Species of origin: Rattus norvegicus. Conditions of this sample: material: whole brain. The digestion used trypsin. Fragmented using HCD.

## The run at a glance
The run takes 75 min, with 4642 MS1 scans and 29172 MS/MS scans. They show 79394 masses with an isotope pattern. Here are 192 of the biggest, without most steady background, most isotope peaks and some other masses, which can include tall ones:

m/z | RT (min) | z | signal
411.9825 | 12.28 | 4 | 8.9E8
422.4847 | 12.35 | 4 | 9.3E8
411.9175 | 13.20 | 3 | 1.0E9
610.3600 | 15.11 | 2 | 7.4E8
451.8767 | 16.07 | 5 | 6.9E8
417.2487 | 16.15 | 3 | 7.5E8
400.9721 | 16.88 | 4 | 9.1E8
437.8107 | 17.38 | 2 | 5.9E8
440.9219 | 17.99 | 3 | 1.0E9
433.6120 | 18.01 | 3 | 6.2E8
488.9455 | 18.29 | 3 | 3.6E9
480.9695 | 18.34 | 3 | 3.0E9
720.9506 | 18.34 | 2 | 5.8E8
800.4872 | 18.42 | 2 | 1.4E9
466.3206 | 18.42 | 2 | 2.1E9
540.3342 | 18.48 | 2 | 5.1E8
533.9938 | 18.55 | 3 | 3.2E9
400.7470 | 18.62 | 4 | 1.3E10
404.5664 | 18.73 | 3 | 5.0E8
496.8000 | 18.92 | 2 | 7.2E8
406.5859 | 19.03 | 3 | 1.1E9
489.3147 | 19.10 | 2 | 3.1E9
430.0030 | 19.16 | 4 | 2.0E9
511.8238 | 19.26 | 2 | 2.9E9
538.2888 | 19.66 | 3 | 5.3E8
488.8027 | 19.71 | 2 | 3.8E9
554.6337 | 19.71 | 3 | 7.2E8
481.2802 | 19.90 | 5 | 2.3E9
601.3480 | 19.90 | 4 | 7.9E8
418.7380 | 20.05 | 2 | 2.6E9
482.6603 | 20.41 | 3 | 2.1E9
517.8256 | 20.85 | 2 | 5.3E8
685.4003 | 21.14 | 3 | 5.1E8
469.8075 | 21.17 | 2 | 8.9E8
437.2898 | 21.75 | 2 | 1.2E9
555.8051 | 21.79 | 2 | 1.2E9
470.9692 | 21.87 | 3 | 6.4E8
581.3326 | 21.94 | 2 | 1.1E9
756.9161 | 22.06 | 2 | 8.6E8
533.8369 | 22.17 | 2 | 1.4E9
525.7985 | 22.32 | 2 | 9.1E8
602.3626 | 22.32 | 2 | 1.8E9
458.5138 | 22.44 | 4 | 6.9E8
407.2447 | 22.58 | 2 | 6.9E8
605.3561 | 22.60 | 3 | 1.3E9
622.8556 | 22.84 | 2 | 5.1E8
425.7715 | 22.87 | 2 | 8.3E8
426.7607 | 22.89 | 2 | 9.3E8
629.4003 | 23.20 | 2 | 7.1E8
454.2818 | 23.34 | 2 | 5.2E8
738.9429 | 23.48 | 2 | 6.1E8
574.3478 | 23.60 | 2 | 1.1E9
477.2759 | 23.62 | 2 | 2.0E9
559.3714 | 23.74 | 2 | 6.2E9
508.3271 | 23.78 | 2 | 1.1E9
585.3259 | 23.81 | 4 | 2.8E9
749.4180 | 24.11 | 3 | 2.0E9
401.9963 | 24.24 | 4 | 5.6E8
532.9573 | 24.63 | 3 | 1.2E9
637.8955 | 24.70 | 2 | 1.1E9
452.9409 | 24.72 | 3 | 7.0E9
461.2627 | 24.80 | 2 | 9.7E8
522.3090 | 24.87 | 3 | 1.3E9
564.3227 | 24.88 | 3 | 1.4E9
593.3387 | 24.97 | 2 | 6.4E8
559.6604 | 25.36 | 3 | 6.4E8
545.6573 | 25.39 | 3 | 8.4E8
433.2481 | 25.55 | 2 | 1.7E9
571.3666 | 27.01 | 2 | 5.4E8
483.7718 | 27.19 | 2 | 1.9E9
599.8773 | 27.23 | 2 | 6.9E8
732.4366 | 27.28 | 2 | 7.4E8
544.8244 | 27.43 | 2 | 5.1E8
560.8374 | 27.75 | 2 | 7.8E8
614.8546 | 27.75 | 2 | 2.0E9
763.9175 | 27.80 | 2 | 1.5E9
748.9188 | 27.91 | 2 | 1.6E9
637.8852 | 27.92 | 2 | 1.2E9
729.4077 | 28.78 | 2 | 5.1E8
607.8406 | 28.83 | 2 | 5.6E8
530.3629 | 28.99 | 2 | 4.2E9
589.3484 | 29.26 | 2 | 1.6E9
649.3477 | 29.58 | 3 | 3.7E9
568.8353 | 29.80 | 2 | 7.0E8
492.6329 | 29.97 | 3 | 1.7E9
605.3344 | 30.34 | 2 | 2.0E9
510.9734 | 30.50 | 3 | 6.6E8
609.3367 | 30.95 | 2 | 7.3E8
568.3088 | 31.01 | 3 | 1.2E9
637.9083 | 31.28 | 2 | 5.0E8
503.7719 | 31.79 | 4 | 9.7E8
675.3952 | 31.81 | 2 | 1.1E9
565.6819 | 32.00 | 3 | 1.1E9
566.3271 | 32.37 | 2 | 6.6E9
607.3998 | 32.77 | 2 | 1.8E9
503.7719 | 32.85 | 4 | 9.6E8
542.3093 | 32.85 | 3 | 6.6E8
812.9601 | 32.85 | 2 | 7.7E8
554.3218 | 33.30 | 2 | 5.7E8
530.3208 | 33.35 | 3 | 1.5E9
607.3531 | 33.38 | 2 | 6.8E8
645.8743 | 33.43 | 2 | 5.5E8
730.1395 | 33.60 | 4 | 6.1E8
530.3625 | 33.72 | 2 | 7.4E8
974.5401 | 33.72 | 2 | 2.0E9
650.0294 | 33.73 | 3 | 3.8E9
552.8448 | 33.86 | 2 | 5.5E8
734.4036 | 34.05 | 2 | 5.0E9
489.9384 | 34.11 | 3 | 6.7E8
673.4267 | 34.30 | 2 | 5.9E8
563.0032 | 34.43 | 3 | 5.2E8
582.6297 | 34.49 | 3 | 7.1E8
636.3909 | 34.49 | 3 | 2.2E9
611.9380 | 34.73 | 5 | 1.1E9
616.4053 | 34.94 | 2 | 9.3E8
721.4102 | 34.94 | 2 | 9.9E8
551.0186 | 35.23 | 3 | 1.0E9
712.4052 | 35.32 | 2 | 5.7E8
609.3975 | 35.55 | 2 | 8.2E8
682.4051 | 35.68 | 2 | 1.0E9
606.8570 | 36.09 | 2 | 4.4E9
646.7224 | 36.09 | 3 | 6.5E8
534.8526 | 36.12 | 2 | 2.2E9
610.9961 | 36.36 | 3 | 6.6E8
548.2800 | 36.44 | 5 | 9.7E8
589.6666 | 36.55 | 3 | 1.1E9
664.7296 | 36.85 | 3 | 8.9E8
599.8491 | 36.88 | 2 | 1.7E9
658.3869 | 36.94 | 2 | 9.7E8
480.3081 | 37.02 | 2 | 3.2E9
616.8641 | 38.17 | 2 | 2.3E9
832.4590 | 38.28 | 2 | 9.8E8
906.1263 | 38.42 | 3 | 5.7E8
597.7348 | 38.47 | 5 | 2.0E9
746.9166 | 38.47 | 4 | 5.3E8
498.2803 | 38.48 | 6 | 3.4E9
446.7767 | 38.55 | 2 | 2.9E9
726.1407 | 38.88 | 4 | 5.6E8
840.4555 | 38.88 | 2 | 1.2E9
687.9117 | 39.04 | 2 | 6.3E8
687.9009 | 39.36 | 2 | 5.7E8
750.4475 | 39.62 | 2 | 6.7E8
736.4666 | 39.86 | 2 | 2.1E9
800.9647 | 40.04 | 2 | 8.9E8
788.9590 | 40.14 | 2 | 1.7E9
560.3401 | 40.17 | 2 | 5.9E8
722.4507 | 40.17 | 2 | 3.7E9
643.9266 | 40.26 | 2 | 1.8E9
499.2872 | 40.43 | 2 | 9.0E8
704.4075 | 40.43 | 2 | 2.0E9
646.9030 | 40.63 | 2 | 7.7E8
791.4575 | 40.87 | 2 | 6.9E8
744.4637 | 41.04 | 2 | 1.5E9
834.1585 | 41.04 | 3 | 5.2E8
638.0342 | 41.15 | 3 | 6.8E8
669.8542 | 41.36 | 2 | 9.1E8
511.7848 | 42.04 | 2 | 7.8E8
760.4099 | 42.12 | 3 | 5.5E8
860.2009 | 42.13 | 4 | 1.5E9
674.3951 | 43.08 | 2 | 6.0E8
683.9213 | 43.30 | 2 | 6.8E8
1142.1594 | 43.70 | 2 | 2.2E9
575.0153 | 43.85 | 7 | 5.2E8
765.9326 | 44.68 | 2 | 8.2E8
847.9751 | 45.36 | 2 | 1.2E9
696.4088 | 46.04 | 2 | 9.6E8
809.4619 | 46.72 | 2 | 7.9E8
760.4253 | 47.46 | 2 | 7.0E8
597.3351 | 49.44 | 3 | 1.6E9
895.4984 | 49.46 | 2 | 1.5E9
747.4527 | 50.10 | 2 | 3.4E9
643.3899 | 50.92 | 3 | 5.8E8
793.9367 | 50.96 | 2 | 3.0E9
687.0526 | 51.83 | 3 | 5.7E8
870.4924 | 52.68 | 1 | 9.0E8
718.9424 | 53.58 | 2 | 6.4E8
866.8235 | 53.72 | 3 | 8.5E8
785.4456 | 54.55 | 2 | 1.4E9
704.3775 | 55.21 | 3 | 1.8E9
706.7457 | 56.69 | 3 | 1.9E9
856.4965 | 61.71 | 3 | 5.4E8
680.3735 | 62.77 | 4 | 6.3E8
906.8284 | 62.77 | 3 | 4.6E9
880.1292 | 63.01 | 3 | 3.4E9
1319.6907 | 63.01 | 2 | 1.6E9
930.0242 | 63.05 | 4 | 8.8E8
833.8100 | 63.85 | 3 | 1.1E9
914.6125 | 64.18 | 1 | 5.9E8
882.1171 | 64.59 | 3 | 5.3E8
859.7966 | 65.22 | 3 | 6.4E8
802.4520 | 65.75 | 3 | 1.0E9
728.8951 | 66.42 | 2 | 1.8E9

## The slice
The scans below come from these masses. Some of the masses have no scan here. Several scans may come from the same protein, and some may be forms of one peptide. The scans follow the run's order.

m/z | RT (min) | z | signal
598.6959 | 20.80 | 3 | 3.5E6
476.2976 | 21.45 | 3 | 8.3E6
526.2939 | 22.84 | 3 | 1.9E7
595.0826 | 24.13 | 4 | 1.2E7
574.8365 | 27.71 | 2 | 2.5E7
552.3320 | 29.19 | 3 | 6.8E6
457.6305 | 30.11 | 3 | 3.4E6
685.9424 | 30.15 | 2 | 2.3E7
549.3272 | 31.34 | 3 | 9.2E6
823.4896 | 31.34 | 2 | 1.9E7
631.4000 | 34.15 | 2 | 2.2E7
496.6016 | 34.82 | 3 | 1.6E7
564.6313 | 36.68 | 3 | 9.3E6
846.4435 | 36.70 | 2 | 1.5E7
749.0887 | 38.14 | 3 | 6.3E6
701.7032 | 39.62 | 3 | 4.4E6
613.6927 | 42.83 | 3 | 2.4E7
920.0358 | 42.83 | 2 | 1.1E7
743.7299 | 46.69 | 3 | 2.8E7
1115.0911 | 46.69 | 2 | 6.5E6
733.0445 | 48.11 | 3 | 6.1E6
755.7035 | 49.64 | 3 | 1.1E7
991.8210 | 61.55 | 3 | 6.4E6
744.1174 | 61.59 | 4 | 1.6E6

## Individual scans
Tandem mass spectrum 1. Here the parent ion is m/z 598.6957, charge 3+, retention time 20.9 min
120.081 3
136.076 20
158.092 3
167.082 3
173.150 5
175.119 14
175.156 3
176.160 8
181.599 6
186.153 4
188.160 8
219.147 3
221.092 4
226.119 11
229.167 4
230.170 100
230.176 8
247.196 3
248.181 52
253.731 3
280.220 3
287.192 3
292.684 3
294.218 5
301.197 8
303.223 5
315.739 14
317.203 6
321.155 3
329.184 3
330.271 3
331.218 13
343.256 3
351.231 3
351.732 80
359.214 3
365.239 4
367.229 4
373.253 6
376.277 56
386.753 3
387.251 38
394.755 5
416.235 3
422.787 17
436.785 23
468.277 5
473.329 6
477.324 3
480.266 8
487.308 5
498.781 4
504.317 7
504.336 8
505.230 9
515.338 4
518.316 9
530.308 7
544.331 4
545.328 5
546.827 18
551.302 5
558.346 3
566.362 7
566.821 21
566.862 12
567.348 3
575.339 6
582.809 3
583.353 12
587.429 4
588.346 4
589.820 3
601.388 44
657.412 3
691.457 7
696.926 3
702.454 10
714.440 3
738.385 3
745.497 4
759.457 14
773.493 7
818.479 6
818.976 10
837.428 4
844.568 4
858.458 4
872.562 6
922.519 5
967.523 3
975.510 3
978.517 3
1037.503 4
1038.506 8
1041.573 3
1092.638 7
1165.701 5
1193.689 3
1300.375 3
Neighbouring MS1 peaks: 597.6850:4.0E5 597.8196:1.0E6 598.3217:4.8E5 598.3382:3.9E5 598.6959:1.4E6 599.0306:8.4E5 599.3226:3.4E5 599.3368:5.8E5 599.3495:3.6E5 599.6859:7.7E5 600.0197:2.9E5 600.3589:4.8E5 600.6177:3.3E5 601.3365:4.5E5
Identified fragments:
376.277  y1 +K[+229.1629]
504.336  y2 +Q
601.388  y3 +P
301.197  y3++
759.457  y5 +GT
922.519  y6 +Y
587.429  b1 +[+229.1629]-K[+229.1629]
294.218  b1++
702.454  b2 +D
351.732  b2++
773.493  b3 +A
387.251  b3++
872.562  b4 +V
436.785  b4++
518.316  b5++ +Y
1092.638  b6 +G
546.827  b6++
1193.689  b7 +T
487.308  y2-NH3
292.684  y3-NH3++
588.346  b7-H2O++
745.497  a3
844.568  a4
1165.701  a7
221.092  internal YG
226.119  internal PQ
136.076  imm(Y)
230.170  whole tag
Assignment: [+229.1629]-K[+229.1629]DAVYGTPQK[+229.1629]
Certainty: near certain

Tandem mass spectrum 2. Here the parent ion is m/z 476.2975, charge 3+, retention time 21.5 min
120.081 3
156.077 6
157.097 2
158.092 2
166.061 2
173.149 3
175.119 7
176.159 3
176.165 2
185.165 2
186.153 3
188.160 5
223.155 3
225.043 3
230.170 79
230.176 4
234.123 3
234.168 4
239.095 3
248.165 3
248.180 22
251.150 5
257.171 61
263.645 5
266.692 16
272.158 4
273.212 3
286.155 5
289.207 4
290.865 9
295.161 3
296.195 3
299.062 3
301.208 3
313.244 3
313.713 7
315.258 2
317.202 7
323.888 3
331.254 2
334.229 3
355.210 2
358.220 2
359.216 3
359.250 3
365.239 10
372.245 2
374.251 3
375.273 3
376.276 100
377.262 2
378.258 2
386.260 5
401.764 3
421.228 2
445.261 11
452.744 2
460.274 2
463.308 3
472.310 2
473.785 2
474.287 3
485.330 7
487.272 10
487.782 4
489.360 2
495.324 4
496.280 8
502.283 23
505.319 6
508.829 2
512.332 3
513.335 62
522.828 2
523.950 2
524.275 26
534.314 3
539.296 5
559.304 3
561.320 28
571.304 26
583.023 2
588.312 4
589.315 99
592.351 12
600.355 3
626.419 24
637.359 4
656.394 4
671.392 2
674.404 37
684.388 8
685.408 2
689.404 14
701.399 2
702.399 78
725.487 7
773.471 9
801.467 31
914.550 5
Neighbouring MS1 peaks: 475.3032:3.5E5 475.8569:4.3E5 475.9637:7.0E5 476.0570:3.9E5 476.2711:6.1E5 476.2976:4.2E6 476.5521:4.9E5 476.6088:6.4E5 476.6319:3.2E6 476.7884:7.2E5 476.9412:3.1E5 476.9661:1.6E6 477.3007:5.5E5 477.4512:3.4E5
Identified fragments:
376.276  y1 +K[+229.1629]
513.335  y2 +H
257.171  y2++
626.419  y3 +L
313.713  y3++
725.487  y4 +V
463.308  y6++ +SL
317.202  b1 +[+229.1629]-S
445.261  b2 +Q
502.283  b3 +G
589.315  b4 +S
702.399  b5 +L
801.467  b6 +V
914.550  b7 +L
359.250  y1-NH3
495.324  y2-H2O
571.304  b4-H2O
684.388  b5-H2O
289.207  a1
474.287  a3
561.320  a4
674.404  a5
773.471  a6
223.155  internal LH-CO
251.150  internal LH
230.170  whole tag
Assignment: [+229.1629]-SQGSLVLHK[+229.1629]
Certainty: near certain

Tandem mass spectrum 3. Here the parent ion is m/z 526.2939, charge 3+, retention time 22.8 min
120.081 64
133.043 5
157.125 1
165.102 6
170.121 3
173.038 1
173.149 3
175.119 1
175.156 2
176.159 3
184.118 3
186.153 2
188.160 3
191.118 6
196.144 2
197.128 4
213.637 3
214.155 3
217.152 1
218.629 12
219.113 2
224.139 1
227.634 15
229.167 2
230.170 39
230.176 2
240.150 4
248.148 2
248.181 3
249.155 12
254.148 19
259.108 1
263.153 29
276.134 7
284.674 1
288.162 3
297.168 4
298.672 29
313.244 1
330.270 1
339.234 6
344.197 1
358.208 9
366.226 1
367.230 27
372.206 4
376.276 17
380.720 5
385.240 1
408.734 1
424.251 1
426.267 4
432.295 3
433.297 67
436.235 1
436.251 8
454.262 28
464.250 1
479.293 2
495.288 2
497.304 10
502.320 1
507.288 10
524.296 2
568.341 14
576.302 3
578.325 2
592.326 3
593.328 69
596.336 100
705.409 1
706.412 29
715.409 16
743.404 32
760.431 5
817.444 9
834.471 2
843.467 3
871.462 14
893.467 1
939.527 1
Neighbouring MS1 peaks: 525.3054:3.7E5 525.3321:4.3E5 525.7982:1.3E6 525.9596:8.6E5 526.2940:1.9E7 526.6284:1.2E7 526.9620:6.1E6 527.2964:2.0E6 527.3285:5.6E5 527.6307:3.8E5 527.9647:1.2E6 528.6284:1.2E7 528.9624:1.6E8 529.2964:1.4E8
Identified fragments:
376.276  y1 +K[+229.1629]
433.297  y2 +G
217.152  y2++
593.328  y3 +C[+57.0215]
297.168  y3++
706.412  y4 +L
834.471  y5 +Q
367.230  b1 +[+229.1629]-H
184.118  b1++
454.262  b2 +S
227.634  b2++
263.153  b3++ +A
596.336  b4 +A
298.672  b4++
743.404  b5 +F
372.206  b5++
871.462  b6 +Q
436.235  b6++
576.302  y3-NH3
817.444  y5-NH3
436.251  b2-H2O
218.629  b2-H2O++
507.288  b3-H2O
254.148  b3-H2O++
578.325  b4-H2O
339.234  a1
426.267  a2
497.304  a3
568.341  a4
715.409  a5
843.467  a6
191.118  internal AF-CO
219.113  internal AF
276.134  internal FQ
120.081  imm(F)
133.043  imm(C(cam))
230.170  whole tag
Assignment: [+229.1629]-HSAAFQLC[+57.0215]GK[+229.1629]
Certainty: near certain

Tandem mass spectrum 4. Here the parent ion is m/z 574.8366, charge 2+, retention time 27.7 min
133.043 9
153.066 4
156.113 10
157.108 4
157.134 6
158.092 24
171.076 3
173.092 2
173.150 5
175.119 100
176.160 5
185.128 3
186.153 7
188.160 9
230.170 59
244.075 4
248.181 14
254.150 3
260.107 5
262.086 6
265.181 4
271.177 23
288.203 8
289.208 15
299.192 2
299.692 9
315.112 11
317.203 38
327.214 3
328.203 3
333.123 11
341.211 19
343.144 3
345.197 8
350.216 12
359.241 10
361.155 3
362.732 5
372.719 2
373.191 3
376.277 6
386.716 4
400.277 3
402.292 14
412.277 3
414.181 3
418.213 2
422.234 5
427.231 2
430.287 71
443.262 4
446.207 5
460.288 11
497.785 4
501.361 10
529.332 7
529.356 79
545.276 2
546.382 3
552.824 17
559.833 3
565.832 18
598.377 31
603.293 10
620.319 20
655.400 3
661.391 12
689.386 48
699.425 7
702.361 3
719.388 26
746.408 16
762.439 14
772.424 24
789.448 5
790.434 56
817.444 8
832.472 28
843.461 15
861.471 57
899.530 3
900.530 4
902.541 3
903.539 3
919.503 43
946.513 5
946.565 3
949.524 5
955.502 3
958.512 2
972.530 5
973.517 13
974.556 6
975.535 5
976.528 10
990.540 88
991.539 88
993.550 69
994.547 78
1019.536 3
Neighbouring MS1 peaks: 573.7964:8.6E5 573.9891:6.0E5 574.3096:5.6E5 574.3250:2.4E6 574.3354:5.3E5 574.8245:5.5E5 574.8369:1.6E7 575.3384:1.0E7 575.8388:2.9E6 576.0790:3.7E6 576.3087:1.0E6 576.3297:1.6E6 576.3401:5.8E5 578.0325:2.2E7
Identified fragments:
175.119  y1 +R
288.203  y2 +L
359.241  y3 +A
460.288  y4 +T
620.319  y5 +C[+57.0215]
719.388  y6 +V
832.472  y7 +L
317.203  b1 +[+229.1629]-S
430.287  b2 +L
529.356  b3 +V
689.386  b4 +C[+57.0215]
790.434  b5 +T
861.471  b6 +A
974.556  b7 +L
157.108  y1-H2O
158.092  y1-NH3
271.177  y2-NH3
443.262  y4-NH3
603.293  y5-NH3
702.361  y6-NH3
412.277  b2-H2O
772.424  b5-H2O
843.461  b6-H2O
289.208  a1
402.292  a2
501.361  a3
661.391  a4
762.439  a5
946.565  a7
565.832  p-H2O++
157.134  internal AL-CO
173.092  internal TA
185.128  internal AL
244.075  internal C[+57.0215]T-H2O
260.107  internal VC[+57.0215]
262.086  internal C[+57.0215]T
315.112  internal C[+57.0215]TA-H2O
333.123  internal C[+57.0215]TA
343.144  internal VC[+57.0215]T-H2O
361.155  internal VC[+57.0215]T
373.191  internal LVC[+57.0215]
446.207  internal C[+57.0215]TAL
133.043  imm(C(cam))
230.170  whole tag
Assignment: [+229.1629]-SLVC[+57.0215]TALR
Certainty: near certain

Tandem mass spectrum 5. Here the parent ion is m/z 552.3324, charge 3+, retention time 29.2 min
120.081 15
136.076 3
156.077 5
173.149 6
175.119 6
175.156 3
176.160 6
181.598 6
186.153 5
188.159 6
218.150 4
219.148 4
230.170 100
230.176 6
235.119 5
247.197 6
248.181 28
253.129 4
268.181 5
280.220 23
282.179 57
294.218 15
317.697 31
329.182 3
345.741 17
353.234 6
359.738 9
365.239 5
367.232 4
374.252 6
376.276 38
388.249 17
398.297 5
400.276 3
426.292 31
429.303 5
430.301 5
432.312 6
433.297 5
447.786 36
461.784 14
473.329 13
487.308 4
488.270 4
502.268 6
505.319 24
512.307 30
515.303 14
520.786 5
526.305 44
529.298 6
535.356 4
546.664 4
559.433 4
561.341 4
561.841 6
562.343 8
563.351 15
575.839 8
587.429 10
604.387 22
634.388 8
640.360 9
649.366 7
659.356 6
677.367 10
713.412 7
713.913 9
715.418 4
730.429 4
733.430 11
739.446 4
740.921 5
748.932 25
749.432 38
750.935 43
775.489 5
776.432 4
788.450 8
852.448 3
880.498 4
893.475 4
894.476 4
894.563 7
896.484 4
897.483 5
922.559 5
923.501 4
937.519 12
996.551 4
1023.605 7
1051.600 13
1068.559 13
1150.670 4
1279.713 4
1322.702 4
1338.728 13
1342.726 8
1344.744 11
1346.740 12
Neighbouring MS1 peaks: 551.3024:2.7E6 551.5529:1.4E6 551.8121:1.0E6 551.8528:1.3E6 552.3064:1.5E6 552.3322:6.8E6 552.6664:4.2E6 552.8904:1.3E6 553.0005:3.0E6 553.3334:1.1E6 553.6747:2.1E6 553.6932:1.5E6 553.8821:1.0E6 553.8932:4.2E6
Identified fragments:
376.276  y1 +K[+229.1629]
505.319  y2 +E
604.387  y3 +V
733.430  y4 +E
880.498  y5 +F
937.519  y6 +G
1068.559  y7 +M
587.429  b1 +[+229.1629]-K[+229.1629]
294.218  b1++
359.738  b2++ +M
775.489  b3 +G
388.249  b3++
922.559  b4 +F
461.784  b4++
1051.600  b5 +E
526.305  b5++
1150.670  b6 +V
575.839  b6++
1279.713  b7 +E
640.360  b7++
487.308  y2-H2O
715.418  y4-H2O
559.433  a1
894.563  a4
1023.605  a5
120.081  imm(F)
230.170  whole tag
Assignment: [+229.1629]-K[+229.1629]MGFEVEK[+229.1629]
Certainty: near certain

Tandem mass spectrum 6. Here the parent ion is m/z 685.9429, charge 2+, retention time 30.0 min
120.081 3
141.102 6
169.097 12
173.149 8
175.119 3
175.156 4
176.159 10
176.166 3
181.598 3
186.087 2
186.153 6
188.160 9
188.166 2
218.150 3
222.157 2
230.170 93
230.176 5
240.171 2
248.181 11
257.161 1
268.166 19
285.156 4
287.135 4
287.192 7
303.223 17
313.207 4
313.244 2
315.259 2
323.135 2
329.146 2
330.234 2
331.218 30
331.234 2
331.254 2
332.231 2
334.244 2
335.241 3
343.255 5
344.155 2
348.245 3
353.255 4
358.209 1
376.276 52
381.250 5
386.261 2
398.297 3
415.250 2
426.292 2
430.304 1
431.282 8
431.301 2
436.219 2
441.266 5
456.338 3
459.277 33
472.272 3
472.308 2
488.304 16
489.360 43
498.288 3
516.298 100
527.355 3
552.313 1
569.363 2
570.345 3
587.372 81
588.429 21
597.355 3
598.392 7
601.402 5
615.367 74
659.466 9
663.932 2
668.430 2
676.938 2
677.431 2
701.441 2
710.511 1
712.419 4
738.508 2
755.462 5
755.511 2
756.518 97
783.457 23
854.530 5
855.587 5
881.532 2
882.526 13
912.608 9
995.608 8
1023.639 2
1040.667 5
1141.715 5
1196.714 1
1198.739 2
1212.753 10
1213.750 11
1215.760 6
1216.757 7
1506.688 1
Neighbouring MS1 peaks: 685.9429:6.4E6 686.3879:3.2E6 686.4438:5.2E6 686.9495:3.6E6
Identified fragments:
376.276  y1 +K[+229.1629]
489.360  y2 +L
588.429  y3 +V
659.466  y4 +A
330.234  y4++
756.518  y5 +P
855.587  y6 +V
912.608  y7 +G
1040.667  y8 +Q
331.218  b1 +[+229.1629]-T
459.277  b2 +Q
516.298  b3 +G
615.367  b4 +V
712.419  b5 +P
783.457  b6 +A
882.526  b7 +V
995.608  b8 +L
1023.639  y8-NH3
441.266  b2-H2O
498.288  b3-H2O
597.355  b4-H2O
303.223  a1
431.282  a2
488.304  a3
587.372  a4
755.462  a6
854.530  a7
676.938  p-H2O++
677.431  p-NH3++
141.102  internal PA-CO
169.097  internal PA
186.087  internal QG
268.166  internal VPA
285.156  internal QGV
381.250  internal PAVL
230.170  whole tag
Assignment: [+229.1629]-TQGVPAVLK[+229.1629]
Certainty: near certain

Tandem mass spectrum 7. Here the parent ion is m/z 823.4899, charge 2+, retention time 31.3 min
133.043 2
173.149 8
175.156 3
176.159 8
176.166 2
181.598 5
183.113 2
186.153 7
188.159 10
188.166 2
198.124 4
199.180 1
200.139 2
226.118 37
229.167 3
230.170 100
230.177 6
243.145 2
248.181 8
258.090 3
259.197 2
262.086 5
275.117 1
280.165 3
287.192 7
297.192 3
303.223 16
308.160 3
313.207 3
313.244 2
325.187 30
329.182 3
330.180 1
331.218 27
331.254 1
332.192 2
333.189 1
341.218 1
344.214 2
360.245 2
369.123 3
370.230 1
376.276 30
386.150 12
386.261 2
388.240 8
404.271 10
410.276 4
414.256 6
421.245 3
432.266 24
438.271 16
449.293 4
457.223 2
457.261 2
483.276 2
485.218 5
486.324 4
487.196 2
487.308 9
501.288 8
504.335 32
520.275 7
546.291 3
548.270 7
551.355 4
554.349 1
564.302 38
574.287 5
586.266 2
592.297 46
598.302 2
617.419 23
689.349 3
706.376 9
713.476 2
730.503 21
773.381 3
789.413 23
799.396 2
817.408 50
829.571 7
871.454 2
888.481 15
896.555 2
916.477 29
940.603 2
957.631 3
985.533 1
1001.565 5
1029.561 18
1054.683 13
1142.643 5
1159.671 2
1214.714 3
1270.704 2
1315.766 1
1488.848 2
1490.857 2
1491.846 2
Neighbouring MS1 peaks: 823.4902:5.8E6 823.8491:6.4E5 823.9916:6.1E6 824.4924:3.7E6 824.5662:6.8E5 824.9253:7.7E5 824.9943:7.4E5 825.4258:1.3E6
Identified fragments:
376.276  y1 +K[+229.1629]
504.335  y2 +Q
617.419  y3 +I
730.503  y4 +L
829.571  y5 +V
957.631  y6 +Q
1054.683  y7 +P
1214.714  y8 +C[+57.0215]
1315.766  y9 +T
331.218  b1 +[+229.1629]-T
432.266  b2 +T
592.297  b3 +C[+57.0215]
689.349  b4 +P
817.408  b5 +Q
916.477  b6 +V
1029.561  b7 +L
1142.643  b8 +I
1270.704  b9 +Q
486.324  y2-H2O
487.308  y2-NH3
713.476  y4-NH3
940.603  y6-NH3
414.256  b2-H2O
574.287  b3-H2O
799.396  b5-H2O
303.223  a1
404.271  a2
564.302  a3
789.413  a5
888.481  a6
1001.565  a7
198.124  internal PQ-CO
226.118  internal PQ
258.090  internal C[+57.0215]P
262.086  internal TC[+57.0215]
325.187  internal PQV
341.218  internal QVL
386.150  internal C[+57.0215]PQ
438.271  internal PQVL
485.218  internal C[+57.0215]PQV
487.196  internal TC[+57.0215]PQ
551.355  internal PQVLI
133.043  imm(C(cam))
230.170  whole tag
Assignment: [+229.1629]-TTC[+57.0215]PQVLIQK[+229.1629]
Certainty: near certain

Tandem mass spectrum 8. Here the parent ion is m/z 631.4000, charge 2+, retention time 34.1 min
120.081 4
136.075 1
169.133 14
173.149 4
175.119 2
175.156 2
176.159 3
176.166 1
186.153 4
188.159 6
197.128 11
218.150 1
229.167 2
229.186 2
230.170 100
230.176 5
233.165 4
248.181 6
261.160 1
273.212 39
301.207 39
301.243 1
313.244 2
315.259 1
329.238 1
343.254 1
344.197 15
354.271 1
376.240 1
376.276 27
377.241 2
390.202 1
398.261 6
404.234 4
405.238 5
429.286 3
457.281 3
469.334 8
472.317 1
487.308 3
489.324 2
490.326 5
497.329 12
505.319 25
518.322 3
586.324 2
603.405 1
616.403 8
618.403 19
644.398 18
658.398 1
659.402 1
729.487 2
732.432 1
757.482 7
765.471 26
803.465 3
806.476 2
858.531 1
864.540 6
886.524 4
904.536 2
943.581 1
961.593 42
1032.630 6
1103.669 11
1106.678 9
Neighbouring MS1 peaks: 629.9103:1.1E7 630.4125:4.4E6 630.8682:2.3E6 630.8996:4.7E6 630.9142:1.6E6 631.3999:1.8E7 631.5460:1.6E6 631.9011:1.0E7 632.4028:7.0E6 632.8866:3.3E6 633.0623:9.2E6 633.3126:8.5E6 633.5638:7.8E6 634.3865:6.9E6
Identified fragments:
376.276  y1 +K[+229.1629]
505.319  y2 +E
618.403  y3 +I
765.471  y4 +F
864.540  y5 +V
961.593  y6 +P
301.207  b1 +[+229.1629]-A
398.261  b2 +P
497.329  b3 +V
644.398  b4 +F
757.482  b5 +I
886.524  b6 +E
487.308  y2-H2O
943.581  y6-H2O
273.212  a1
469.334  a3
616.403  a4
729.487  a5
858.531  a6
169.133  internal PV-CO
197.128  internal PV
233.165  internal FI-CO
261.160  internal FI
344.197  internal PVF
390.202  internal FIE
457.281  internal PVFI
586.324  internal PVFIE
120.081  imm(F)
230.170  whole tag
Assignment: [+229.1629]-APVFIEK[+229.1629]
Certainty: near certain

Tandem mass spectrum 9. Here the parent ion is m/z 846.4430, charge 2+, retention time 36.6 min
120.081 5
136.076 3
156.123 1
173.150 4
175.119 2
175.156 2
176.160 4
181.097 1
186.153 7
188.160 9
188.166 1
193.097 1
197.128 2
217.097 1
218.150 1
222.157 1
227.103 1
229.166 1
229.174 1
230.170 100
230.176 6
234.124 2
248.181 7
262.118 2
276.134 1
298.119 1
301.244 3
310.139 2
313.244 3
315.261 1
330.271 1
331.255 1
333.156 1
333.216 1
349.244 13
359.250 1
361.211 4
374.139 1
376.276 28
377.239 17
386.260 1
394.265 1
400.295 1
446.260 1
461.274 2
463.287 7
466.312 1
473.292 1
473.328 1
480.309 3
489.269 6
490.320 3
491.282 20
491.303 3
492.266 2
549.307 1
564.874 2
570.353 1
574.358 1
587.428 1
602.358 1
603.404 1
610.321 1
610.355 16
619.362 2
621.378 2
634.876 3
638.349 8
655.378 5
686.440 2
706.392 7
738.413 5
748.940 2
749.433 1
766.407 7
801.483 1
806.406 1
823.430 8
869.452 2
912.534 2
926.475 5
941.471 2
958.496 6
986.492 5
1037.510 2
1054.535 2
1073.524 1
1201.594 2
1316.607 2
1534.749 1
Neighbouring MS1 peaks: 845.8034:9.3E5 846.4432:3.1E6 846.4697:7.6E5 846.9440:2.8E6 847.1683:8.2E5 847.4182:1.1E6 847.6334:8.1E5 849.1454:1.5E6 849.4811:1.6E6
Identified fragments:
376.276  y1 +K[+229.1629]
491.303  y2 +D
619.362  y3 +Q
706.392  y4 +S
869.452  y5 +Y
926.475  y6 +G
1054.535  y7 +Q
377.239  b1 +[+229.1629]-F
491.282  b2 +N
638.349  b3 +F
766.407  b4 +Q
823.430  b5 +G
986.492  b6 +Y
1073.524  b7 +S
1201.594  b8 +Q
1316.607  b9 +D
359.250  y1-NH3
473.292  y2-H2O
1037.510  y7-NH3
806.406  b5-NH3
349.244  a1
463.287  a2
610.355  a3
738.413  a4
958.496  a6
234.124  internal NF-CO
262.118  internal NF
276.134  internal FQ
333.156  internal FQG
120.081  imm(F)
136.076  imm(Y)
230.170  whole tag
Assignment: [+229.1629]-FNFQGYSQDK[+229.1629]
Certainty: near certain

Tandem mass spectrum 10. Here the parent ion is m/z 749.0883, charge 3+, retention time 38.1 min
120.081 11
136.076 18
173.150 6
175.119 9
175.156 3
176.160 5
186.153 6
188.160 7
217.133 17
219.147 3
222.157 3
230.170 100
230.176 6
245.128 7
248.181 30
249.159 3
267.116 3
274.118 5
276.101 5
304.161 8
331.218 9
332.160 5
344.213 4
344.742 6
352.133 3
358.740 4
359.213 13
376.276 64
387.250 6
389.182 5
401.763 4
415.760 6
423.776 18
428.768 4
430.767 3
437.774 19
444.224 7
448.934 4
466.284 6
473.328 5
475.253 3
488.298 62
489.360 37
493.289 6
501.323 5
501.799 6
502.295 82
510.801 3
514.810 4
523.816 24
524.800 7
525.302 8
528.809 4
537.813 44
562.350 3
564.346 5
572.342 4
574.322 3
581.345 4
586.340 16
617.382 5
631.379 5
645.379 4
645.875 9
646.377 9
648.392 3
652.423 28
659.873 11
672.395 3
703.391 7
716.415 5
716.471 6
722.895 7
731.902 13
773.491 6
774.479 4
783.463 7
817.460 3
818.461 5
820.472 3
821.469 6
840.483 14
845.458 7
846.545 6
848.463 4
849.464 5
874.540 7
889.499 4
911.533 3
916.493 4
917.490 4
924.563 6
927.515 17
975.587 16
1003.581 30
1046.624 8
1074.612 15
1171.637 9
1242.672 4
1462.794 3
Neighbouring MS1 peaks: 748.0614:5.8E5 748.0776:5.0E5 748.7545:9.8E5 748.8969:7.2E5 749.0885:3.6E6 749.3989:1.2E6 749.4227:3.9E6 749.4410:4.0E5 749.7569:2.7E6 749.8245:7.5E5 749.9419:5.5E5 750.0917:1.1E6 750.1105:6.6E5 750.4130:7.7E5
Identified fragments:
376.276  y1 +K[+229.1629]
489.360  y2 +L
652.423  y3 +Y
783.463  y4 +M
840.483  y5 +G
927.515  y6 +S
1171.637  y8 +PF
1242.672  y9 +A
359.213  b1 +[+229.1629]-E
716.471  b2 +K[+229.1629]
358.740  b2++
773.491  b3 +G
387.250  b3++
874.540  b4 +T
437.774  b4++
1003.581  b5 +E
502.295  b5++
1074.612  b6 +A
537.813  b6++
586.340  b7++ +P
659.873  b8++ +F
703.391  b9++ +S
1462.794  b10 +G
731.902  b10++
428.768  b4-H2O++
493.289  b5-H2O++
528.809  b6-H2O++
722.895  b10-H2O++
331.218  a1
846.545  a4
975.587  a5
1046.624  a6
217.133  internal PF-CO
245.128  internal PF
276.101  internal SGM
332.160  internal PFS
352.133  internal GMY
389.182  internal PFSG
645.379  internal K[+229.1629]GTE
120.081  imm(F)
136.076  imm(Y)
230.170  whole tag
Assignment: [+229.1629]-EK[+229.1629]GTEAPFSGMYLK[+229.1629]
Certainty: near certain

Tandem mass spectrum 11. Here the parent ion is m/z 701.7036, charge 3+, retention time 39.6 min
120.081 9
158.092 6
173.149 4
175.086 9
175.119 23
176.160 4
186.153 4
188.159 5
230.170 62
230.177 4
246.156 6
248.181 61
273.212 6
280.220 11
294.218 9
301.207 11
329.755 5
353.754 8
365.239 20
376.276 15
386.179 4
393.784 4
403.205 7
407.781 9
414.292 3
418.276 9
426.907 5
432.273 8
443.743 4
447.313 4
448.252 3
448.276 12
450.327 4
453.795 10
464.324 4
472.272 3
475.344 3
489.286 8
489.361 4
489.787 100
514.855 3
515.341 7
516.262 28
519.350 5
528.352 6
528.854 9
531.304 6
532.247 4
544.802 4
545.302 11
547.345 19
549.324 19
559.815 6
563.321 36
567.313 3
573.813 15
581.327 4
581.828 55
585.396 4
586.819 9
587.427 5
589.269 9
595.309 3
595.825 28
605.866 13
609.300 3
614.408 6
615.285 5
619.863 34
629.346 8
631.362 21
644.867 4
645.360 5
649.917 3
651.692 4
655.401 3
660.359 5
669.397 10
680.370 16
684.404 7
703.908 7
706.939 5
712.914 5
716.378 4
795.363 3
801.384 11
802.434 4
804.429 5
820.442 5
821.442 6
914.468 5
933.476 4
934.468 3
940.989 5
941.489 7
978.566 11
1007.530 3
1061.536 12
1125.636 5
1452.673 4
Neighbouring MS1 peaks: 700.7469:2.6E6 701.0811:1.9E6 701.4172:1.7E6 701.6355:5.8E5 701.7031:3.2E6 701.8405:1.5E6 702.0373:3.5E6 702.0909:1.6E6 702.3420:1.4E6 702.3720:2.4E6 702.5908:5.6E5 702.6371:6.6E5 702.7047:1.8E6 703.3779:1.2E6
Identified fragments:
175.119  y1 +R
403.205  y3 +NN
532.247  y4 +E
587.427  b1 +[+229.1629]-K[+229.1629]
294.218  b1++
432.273  b3++ +FE
978.566  b4 +D
489.787  b4++
1125.636  b5 +F
563.321  b5++
619.863  b6++ +L
669.397  b7++ +V
712.914  b8++ +S
158.092  y1-NH3
386.179  y3-NH3
615.285  y5-CH4SO
801.384  y7-CH4SO
914.468  y8-CH4SO
1061.536  y9-CH4SO
1452.673  y12-CH4SO
703.908  b8-H2O++
680.370  p-CH4SO+++
120.081  imm(F)
230.170  whole tag
Assignment: [+229.1629]-K[+229.1629]FEDFLVSM[+15.9949]ENNR
Certainty: near certain

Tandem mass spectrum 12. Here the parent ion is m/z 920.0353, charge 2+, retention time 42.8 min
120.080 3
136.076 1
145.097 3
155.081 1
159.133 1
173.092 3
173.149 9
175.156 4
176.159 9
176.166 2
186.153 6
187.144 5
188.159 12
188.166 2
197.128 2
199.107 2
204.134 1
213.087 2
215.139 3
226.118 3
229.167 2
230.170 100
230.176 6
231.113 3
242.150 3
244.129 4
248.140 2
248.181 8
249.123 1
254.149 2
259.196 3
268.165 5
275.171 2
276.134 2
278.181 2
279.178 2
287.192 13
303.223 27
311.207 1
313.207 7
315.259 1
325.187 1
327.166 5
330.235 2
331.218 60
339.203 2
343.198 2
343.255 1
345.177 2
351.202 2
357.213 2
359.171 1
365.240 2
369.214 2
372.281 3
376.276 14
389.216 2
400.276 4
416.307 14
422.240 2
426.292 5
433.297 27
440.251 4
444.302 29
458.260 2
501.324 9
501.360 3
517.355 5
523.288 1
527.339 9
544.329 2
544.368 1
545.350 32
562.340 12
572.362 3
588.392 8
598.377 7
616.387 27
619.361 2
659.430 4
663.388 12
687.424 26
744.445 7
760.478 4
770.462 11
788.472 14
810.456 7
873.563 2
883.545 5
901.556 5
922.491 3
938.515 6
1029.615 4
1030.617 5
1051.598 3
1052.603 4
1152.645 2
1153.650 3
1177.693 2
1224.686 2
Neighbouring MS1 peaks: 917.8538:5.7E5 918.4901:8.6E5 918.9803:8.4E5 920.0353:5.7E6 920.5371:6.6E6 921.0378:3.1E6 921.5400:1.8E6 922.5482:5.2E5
Identified fragments:
376.276  y1 +K[+229.1629]
433.297  y2 +G
562.340  y3 +E
663.388  y4 +T
810.456  y5 +F
938.515  y6 +Q
1051.598  y7 +L
1152.645  y8 +T
331.218  b1 +[+229.1629]-T
444.302  b2 +I
545.350  b3 +T
616.387  b4 +A
687.424  b5 +A
788.472  b6 +T
901.556  b7 +L
1029.615  b8 +Q
544.329  y3-H2O
426.292  b2-H2O
527.339  b3-H2O
598.377  b4-H2O
770.462  b6-H2O
883.545  b7-H2O
303.223  a1
416.307  a2
517.355  a3
588.392  a4
659.430  a5
760.478  a6
873.563  a7
145.097  internal TA-CO
155.081  internal TA-H2O
173.092  internal TA
187.144  internal IT-CO
197.128  internal IT-H2O
215.139  internal IT
226.118  internal TAA-H2O
231.113  internal FT-H2O
242.150  internal LQ
244.129  internal TAA
248.140  internal QF-CO
249.123  internal FT
276.134  internal QF
325.187  internal TLQ-H2O
343.198  internal TLQ
345.177  internal TAAT
357.213  internal ITAA
389.216  internal LQF
120.080  imm(F)
230.170  whole tag
1153.650  y8 iso1
Assignment: [+229.1629]-TITAATLQFTEGK[+229.1629]
Certainty: near certain

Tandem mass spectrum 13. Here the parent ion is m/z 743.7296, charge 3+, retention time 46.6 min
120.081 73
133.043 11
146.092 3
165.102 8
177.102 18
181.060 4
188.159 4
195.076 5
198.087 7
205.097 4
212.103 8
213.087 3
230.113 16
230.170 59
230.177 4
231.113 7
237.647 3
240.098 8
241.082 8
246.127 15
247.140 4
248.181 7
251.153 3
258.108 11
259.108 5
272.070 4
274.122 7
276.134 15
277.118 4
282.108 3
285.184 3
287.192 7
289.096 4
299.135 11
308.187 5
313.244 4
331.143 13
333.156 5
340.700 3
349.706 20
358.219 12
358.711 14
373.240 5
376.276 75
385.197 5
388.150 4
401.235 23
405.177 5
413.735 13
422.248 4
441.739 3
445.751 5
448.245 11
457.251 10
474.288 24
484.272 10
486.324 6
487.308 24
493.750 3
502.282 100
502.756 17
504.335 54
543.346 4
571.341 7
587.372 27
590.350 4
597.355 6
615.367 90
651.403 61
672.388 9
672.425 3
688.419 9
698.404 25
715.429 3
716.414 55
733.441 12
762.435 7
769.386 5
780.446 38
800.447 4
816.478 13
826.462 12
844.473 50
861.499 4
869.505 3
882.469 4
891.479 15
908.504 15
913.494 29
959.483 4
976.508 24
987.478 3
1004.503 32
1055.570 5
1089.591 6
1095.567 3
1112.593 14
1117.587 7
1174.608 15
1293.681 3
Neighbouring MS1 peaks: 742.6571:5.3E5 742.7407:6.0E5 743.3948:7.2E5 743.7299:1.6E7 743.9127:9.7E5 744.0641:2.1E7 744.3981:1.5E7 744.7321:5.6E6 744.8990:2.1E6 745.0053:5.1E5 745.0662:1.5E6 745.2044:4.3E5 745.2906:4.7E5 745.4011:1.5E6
Identified fragments:
376.276  y1 +K[+229.1629]
504.335  y2 +Q
651.403  y3 +F
780.446  y4 +E
908.504  y5 +Q
1055.570  y6 +F
1112.593  y7 +G
287.192  b1 +[+229.1629]-G
401.235  b2 +N
502.282  b3 +T
615.367  b4 +L
716.414  b5 +T
844.473  b6 +Q
1004.503  b7 +C[+57.0215]
1117.587  b8 +L
1174.608  b9 +G
486.324  y2-H2O
487.308  y2-NH3
762.435  y4-H2O
891.479  y5-NH3
445.751  y5-H2O++
1095.567  y7-NH3
484.272  b3-H2O
597.355  b4-H2O
698.404  b5-H2O
826.462  b6-H2O
987.478  b7-NH3
373.240  a2
474.288  a3
587.372  a4
688.419  a5
816.478  a6
976.508  a7
1089.591  a8
177.102  internal GF-CO
205.097  internal GF
212.103  internal TQ-H2O
230.113  internal TQ
240.098  internal QE-H2O
246.127  internal C[+57.0215]L-CO
258.108  internal QE
259.108  internal EF-H2O
274.122  internal C[+57.0215]L
276.134  internal FQ
277.118  internal EF
289.096  internal QC[+57.0215]
331.143  internal C[+57.0215]LG
333.156  internal GFQ
405.177  internal FQE
120.081  imm(F)
133.043  imm(C(cam))
230.170  whole tag
Assignment: [+229.1629]-GNTLTQC[+57.0215]LGFQEFQK[+229.1629]
Certainty: near certain

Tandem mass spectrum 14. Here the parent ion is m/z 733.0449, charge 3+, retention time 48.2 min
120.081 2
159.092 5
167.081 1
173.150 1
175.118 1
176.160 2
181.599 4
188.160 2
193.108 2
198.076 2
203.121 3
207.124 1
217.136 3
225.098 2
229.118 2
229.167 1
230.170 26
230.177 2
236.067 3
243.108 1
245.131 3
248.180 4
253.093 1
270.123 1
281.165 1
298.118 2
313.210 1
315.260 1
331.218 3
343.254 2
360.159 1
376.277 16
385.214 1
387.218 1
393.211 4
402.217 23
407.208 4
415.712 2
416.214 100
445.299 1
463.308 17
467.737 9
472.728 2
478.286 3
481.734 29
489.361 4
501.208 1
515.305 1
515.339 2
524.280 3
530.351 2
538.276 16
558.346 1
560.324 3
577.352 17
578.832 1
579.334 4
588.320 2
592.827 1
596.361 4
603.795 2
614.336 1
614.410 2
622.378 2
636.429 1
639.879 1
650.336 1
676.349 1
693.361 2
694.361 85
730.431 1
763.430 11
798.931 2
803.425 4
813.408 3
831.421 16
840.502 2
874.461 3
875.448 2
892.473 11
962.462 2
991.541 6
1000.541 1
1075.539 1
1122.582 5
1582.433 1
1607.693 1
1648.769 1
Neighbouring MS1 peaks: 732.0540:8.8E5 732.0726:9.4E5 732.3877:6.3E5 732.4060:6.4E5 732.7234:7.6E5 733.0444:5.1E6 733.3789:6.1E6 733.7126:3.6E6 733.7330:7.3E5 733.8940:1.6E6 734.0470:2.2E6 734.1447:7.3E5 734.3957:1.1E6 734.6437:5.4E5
Identified fragments:
376.277  y1 +K[+229.1629]
463.308  y2 +S
577.352  y3 +N
763.430  y4 +W
892.473  y5 +E
991.541  y6 +V
1122.582  y7 +M
331.218  b1 +[+229.1629]-T
478.286  b2 +F
579.334  b3 +T
694.361  b4 +D
831.421  b5 +H
416.214  b5++
962.462  b6 +M
481.734  b6++
1075.539  b7 +L
538.276  b7++
603.795  b8++ +M
445.299  y2-H2O
560.324  y3-NH3
874.461  y5-H2O
875.448  y5-NH3
676.349  b4-H2O
813.408  b5-H2O
407.208  b5-H2O++
472.728  b6-H2O++
803.425  a5
217.136  internal ML-CO
225.098  internal DH-CO
229.118  internal VE
245.131  internal ML
253.093  internal DH
360.159  internal MVE
501.208  internal FTDH
120.081  imm(F)
159.092  imm(W)
230.170  whole tag
Assignment: [+229.1629]-TFTDHMLMVEWNSK[+229.1629]
Certainty: near certain

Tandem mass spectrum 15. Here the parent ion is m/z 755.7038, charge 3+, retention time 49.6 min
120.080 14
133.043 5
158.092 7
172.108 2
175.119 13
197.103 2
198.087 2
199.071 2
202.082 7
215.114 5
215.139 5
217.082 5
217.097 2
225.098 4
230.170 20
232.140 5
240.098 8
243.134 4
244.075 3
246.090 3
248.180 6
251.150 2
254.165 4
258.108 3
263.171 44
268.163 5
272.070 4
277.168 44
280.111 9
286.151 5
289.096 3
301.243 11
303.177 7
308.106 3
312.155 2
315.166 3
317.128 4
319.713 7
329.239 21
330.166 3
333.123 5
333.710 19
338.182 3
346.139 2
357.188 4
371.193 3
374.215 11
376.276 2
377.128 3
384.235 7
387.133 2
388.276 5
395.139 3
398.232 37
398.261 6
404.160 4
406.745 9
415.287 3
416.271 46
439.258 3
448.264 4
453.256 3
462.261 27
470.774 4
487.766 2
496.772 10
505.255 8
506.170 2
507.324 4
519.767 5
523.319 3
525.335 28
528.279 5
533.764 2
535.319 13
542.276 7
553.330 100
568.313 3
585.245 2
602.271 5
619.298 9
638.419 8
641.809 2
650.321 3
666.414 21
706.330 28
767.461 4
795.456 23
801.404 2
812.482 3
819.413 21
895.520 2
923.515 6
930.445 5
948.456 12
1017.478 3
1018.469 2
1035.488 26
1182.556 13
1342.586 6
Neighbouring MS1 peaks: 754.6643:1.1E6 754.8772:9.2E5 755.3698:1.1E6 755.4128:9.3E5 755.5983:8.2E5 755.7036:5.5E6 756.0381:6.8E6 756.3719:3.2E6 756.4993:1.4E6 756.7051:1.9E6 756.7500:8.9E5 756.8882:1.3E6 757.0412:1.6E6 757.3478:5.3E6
Identified fragments:
175.119  y1 +R
232.140  y2 +G
303.177  y3 +A
374.215  y4 +A
505.255  y5 +M
619.298  y6 +N
706.330  y7 +S
819.413  y8 +L
948.456  y9 +E
1035.488  y10 +S
1182.556  y11 +F
1342.586  y12 +C[+57.0215]
329.239  b1 +[+229.1629]-V
416.271  b2 +S
553.330  b3 +H
277.168  b3++
666.414  b4 +L
333.710  b4++
795.456  b5 +E
398.232  b5++
923.515  b6 +Q
462.261  b6++
542.276  b7++ +C[+57.0215]
1017.478  b16++
158.092  y1-NH3
215.114  y2-NH3
286.151  y3-NH3
357.188  y4-NH3
602.271  y6-NH3
801.404  y8-H2O
930.445  y9-H2O
1018.469  y10-NH3
398.261  b2-H2O
535.319  b3-H2O
268.163  b3-H2O++
453.256  b6-H2O++
533.764  b7-NH3++
650.321  b9-H2O++
301.243  a1
388.276  a2
525.335  a3
638.419  a4
767.461  a5
895.520  a6
197.103  internal SH-CO
199.071  internal SE-H2O
202.082  internal SN
215.139  internal LE-CO
217.082  internal SE
225.098  internal SH
240.098  internal EQ-H2O
243.134  internal LE
246.090  internal NM
251.150  internal HL
258.108  internal EQ
280.111  internal C[+57.0215]F-CO
289.096  internal QC[+57.0215]
308.106  internal C[+57.0215]F
312.155  internal SEL-H2O
315.166  internal LSN
317.128  internal NMA
330.166  internal SEL
333.123  internal SNM
338.182  internal SHL
371.193  internal LEQ
377.128  internal C[+57.0215]FS-H2O
395.139  internal C[+57.0215]FS
404.160  internal SNMA
120.080  imm(F)
133.043  imm(C(cam))
230.170  whole tag
Assignment: [+229.1629]-VSHLEQC[+57.0215]FSELSNMAAGR
Certainty: near certain

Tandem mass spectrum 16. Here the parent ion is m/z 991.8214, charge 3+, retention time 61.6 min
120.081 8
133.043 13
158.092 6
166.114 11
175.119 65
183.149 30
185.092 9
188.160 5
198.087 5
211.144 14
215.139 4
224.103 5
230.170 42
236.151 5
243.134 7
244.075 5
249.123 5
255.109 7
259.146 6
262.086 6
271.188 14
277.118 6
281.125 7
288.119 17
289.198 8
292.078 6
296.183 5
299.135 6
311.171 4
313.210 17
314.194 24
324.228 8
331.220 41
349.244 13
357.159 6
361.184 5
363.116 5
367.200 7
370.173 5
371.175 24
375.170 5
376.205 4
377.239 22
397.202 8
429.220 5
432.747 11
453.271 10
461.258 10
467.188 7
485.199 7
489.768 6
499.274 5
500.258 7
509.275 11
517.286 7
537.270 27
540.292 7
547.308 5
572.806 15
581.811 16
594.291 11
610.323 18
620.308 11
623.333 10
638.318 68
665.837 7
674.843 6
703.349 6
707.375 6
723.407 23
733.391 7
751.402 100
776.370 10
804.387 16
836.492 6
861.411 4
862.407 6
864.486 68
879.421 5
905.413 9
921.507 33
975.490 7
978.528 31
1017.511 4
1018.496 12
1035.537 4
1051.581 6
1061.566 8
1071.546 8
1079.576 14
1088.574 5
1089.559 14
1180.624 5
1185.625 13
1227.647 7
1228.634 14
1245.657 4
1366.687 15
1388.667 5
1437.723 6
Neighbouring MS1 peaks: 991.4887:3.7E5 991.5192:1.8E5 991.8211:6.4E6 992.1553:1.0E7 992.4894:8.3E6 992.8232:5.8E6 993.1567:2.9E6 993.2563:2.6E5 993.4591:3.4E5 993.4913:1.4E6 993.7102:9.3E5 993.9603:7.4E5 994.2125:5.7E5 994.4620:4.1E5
Identified fragments:
175.119  y1 +R
331.220  y2 +R
166.114  y2++
517.286  y4 +AD
259.146  y4++
397.202  y6++ +FE
1245.657  y10
623.333  y10++
703.349  y11++ +C[+57.0215]
804.387  y13++ +AM
377.239  b1 +[+229.1629]-F
537.270  b2 +C[+57.0215]
638.318  b3 +T
751.402  b4 +L
864.486  b5 +L
921.507  b6 +G
978.528  b7 +G
1079.576  b8 +T
1180.624  b9 +T
1366.687  b11 +AD
1437.723  b12 +A
158.092  y1-NH3
313.210  y2-H2O
314.194  y2-NH3
429.220  y3-NH3
499.274  y4-H2O
500.258  y4-NH3
776.370  y6-NH3
905.413  y7-NH3
1017.511  y8-H2O
1018.496  y8-NH3
1227.647  y10-H2O
1228.634  y10-NH3
1388.667  y11-NH3
620.308  b3-H2O
733.391  b4-H2O
1061.566  b8-H2O
349.244  a1
509.275  a2
610.323  a3
723.407  a4
836.492  a5
1051.581  a8
183.149  internal PI-CO
211.144  internal PI
215.139  internal TL
243.134  internal LE
244.075  internal C[+57.0215]T-H2O
249.123  internal EF-CO
262.086  internal C[+57.0215]T
277.118  internal EF
288.119  internal TAD
292.078  internal MC[+57.0215]
324.228  internal PIL
357.159  internal C[+57.0215]TL-H2O
363.116  internal AMC[+57.0215]
371.175  internal C[+57.0215]PI
375.170  internal C[+57.0215]TL
453.271  internal PILE
120.081  imm(F)
133.043  imm(C(cam))
230.170  whole tag
Assignment: [+229.1629]-FC[+57.0215]TLLGGTTADAMC[+57.0215]PILEFEADRR
Certainty: near certain

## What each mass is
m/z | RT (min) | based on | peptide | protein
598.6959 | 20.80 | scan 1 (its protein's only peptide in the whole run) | [+229.1629]-K[+229.1629]DAVYGTPQK[+229.1629] | Slc44a2 (rests on one peptide)
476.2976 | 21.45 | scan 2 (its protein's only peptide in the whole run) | [+229.1629]-SQGSLVLHK[+229.1629] | Ralb (rests on one peptide)
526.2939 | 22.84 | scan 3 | [+229.1629]-HSAAFQLC[+57.0215]GK[+229.1629] | Ubr1
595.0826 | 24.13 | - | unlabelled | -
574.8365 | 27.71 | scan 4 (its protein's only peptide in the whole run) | [+229.1629]-SLVC[+57.0215]TALR | Fibp (rests on one peptide)
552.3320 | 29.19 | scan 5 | [+229.1629]-K[+229.1629]MGFEVEK[+229.1629] | Atxn10
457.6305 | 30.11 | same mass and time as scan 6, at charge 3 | [+229.1629]-TQGVPAVLK[+229.1629] | Hcfc1
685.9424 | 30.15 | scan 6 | [+229.1629]-TQGVPAVLK[+229.1629] | Hcfc1
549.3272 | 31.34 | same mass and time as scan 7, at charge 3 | [+229.1629]-TTC[+57.0215]PQVLIQK[+229.1629] | Ubr1
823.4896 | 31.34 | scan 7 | [+229.1629]-TTC[+57.0215]PQVLIQK[+229.1629] | Ubr1
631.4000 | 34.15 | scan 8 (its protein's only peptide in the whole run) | [+229.1629]-APVFIEK[+229.1629] | Palld (rests on one peptide)
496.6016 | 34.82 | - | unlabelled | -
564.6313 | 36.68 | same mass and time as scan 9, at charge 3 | [+229.1629]-FNFQGYSQDK[+229.1629] | Ubr1
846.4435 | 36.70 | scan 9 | [+229.1629]-FNFQGYSQDK[+229.1629] | Ubr1
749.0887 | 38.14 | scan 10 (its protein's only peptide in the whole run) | [+229.1629]-EK[+229.1629]GTEAPFSGMYLK[+229.1629] | Msrb2 (rests on one peptide)
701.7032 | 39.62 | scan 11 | [+229.1629]-K[+229.1629]FEDFLVSM[+15.9949]ENNR | Spectrin beta chain (A6HCB4)
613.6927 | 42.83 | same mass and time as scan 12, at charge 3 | [+229.1629]-TITAATLQFTEGK[+229.1629] | Spectrin beta chain (A6HCB4)
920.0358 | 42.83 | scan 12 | [+229.1629]-TITAATLQFTEGK[+229.1629] | Spectrin beta chain (A6HCB4)
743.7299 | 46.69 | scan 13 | [+229.1629]-GNTLTQC[+57.0215]LGFQEFQK[+229.1629] | Spectrin beta chain (A6HCB4)
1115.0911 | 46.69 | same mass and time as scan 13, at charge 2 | [+229.1629]-GNTLTQC[+57.0215]LGFQEFQK[+229.1629] | Spectrin beta chain (A6HCB4)
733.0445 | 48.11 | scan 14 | [+229.1629]-TFTDHMLMVEWNSK[+229.1629] | Bcat2
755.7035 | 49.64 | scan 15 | [+229.1629]-VSHLEQC[+57.0215]FSELSNMAAGR | Spectrin beta chain (A6HCB4)
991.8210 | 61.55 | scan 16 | [+229.1629]-FC[+57.0215]TLLGGTTADAMC[+57.0215]PILEFEADRR | Atp6v0d1
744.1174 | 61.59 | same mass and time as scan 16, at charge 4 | [+229.1629]-FC[+57.0215]TLLGGTTADAMC[+57.0215]PILEFEADRR | Atp6v0d1

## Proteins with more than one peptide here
- Scans 3, 7 and 9: 3 peptides of E3 ubiquitin-protein ligase (Ubr1, D5MTG9). These scans cover residues 92-101, 459-468 and 1371-1380 of its 1757 residues.
- Scans 11, 12, 13 and 15: 4 peptides of Spectrin beta chain (LOC314251, A6HCB4). These scans cover residues 586-598, 612-629, 1161-1175 and 1209-1221 of its 2347 residues.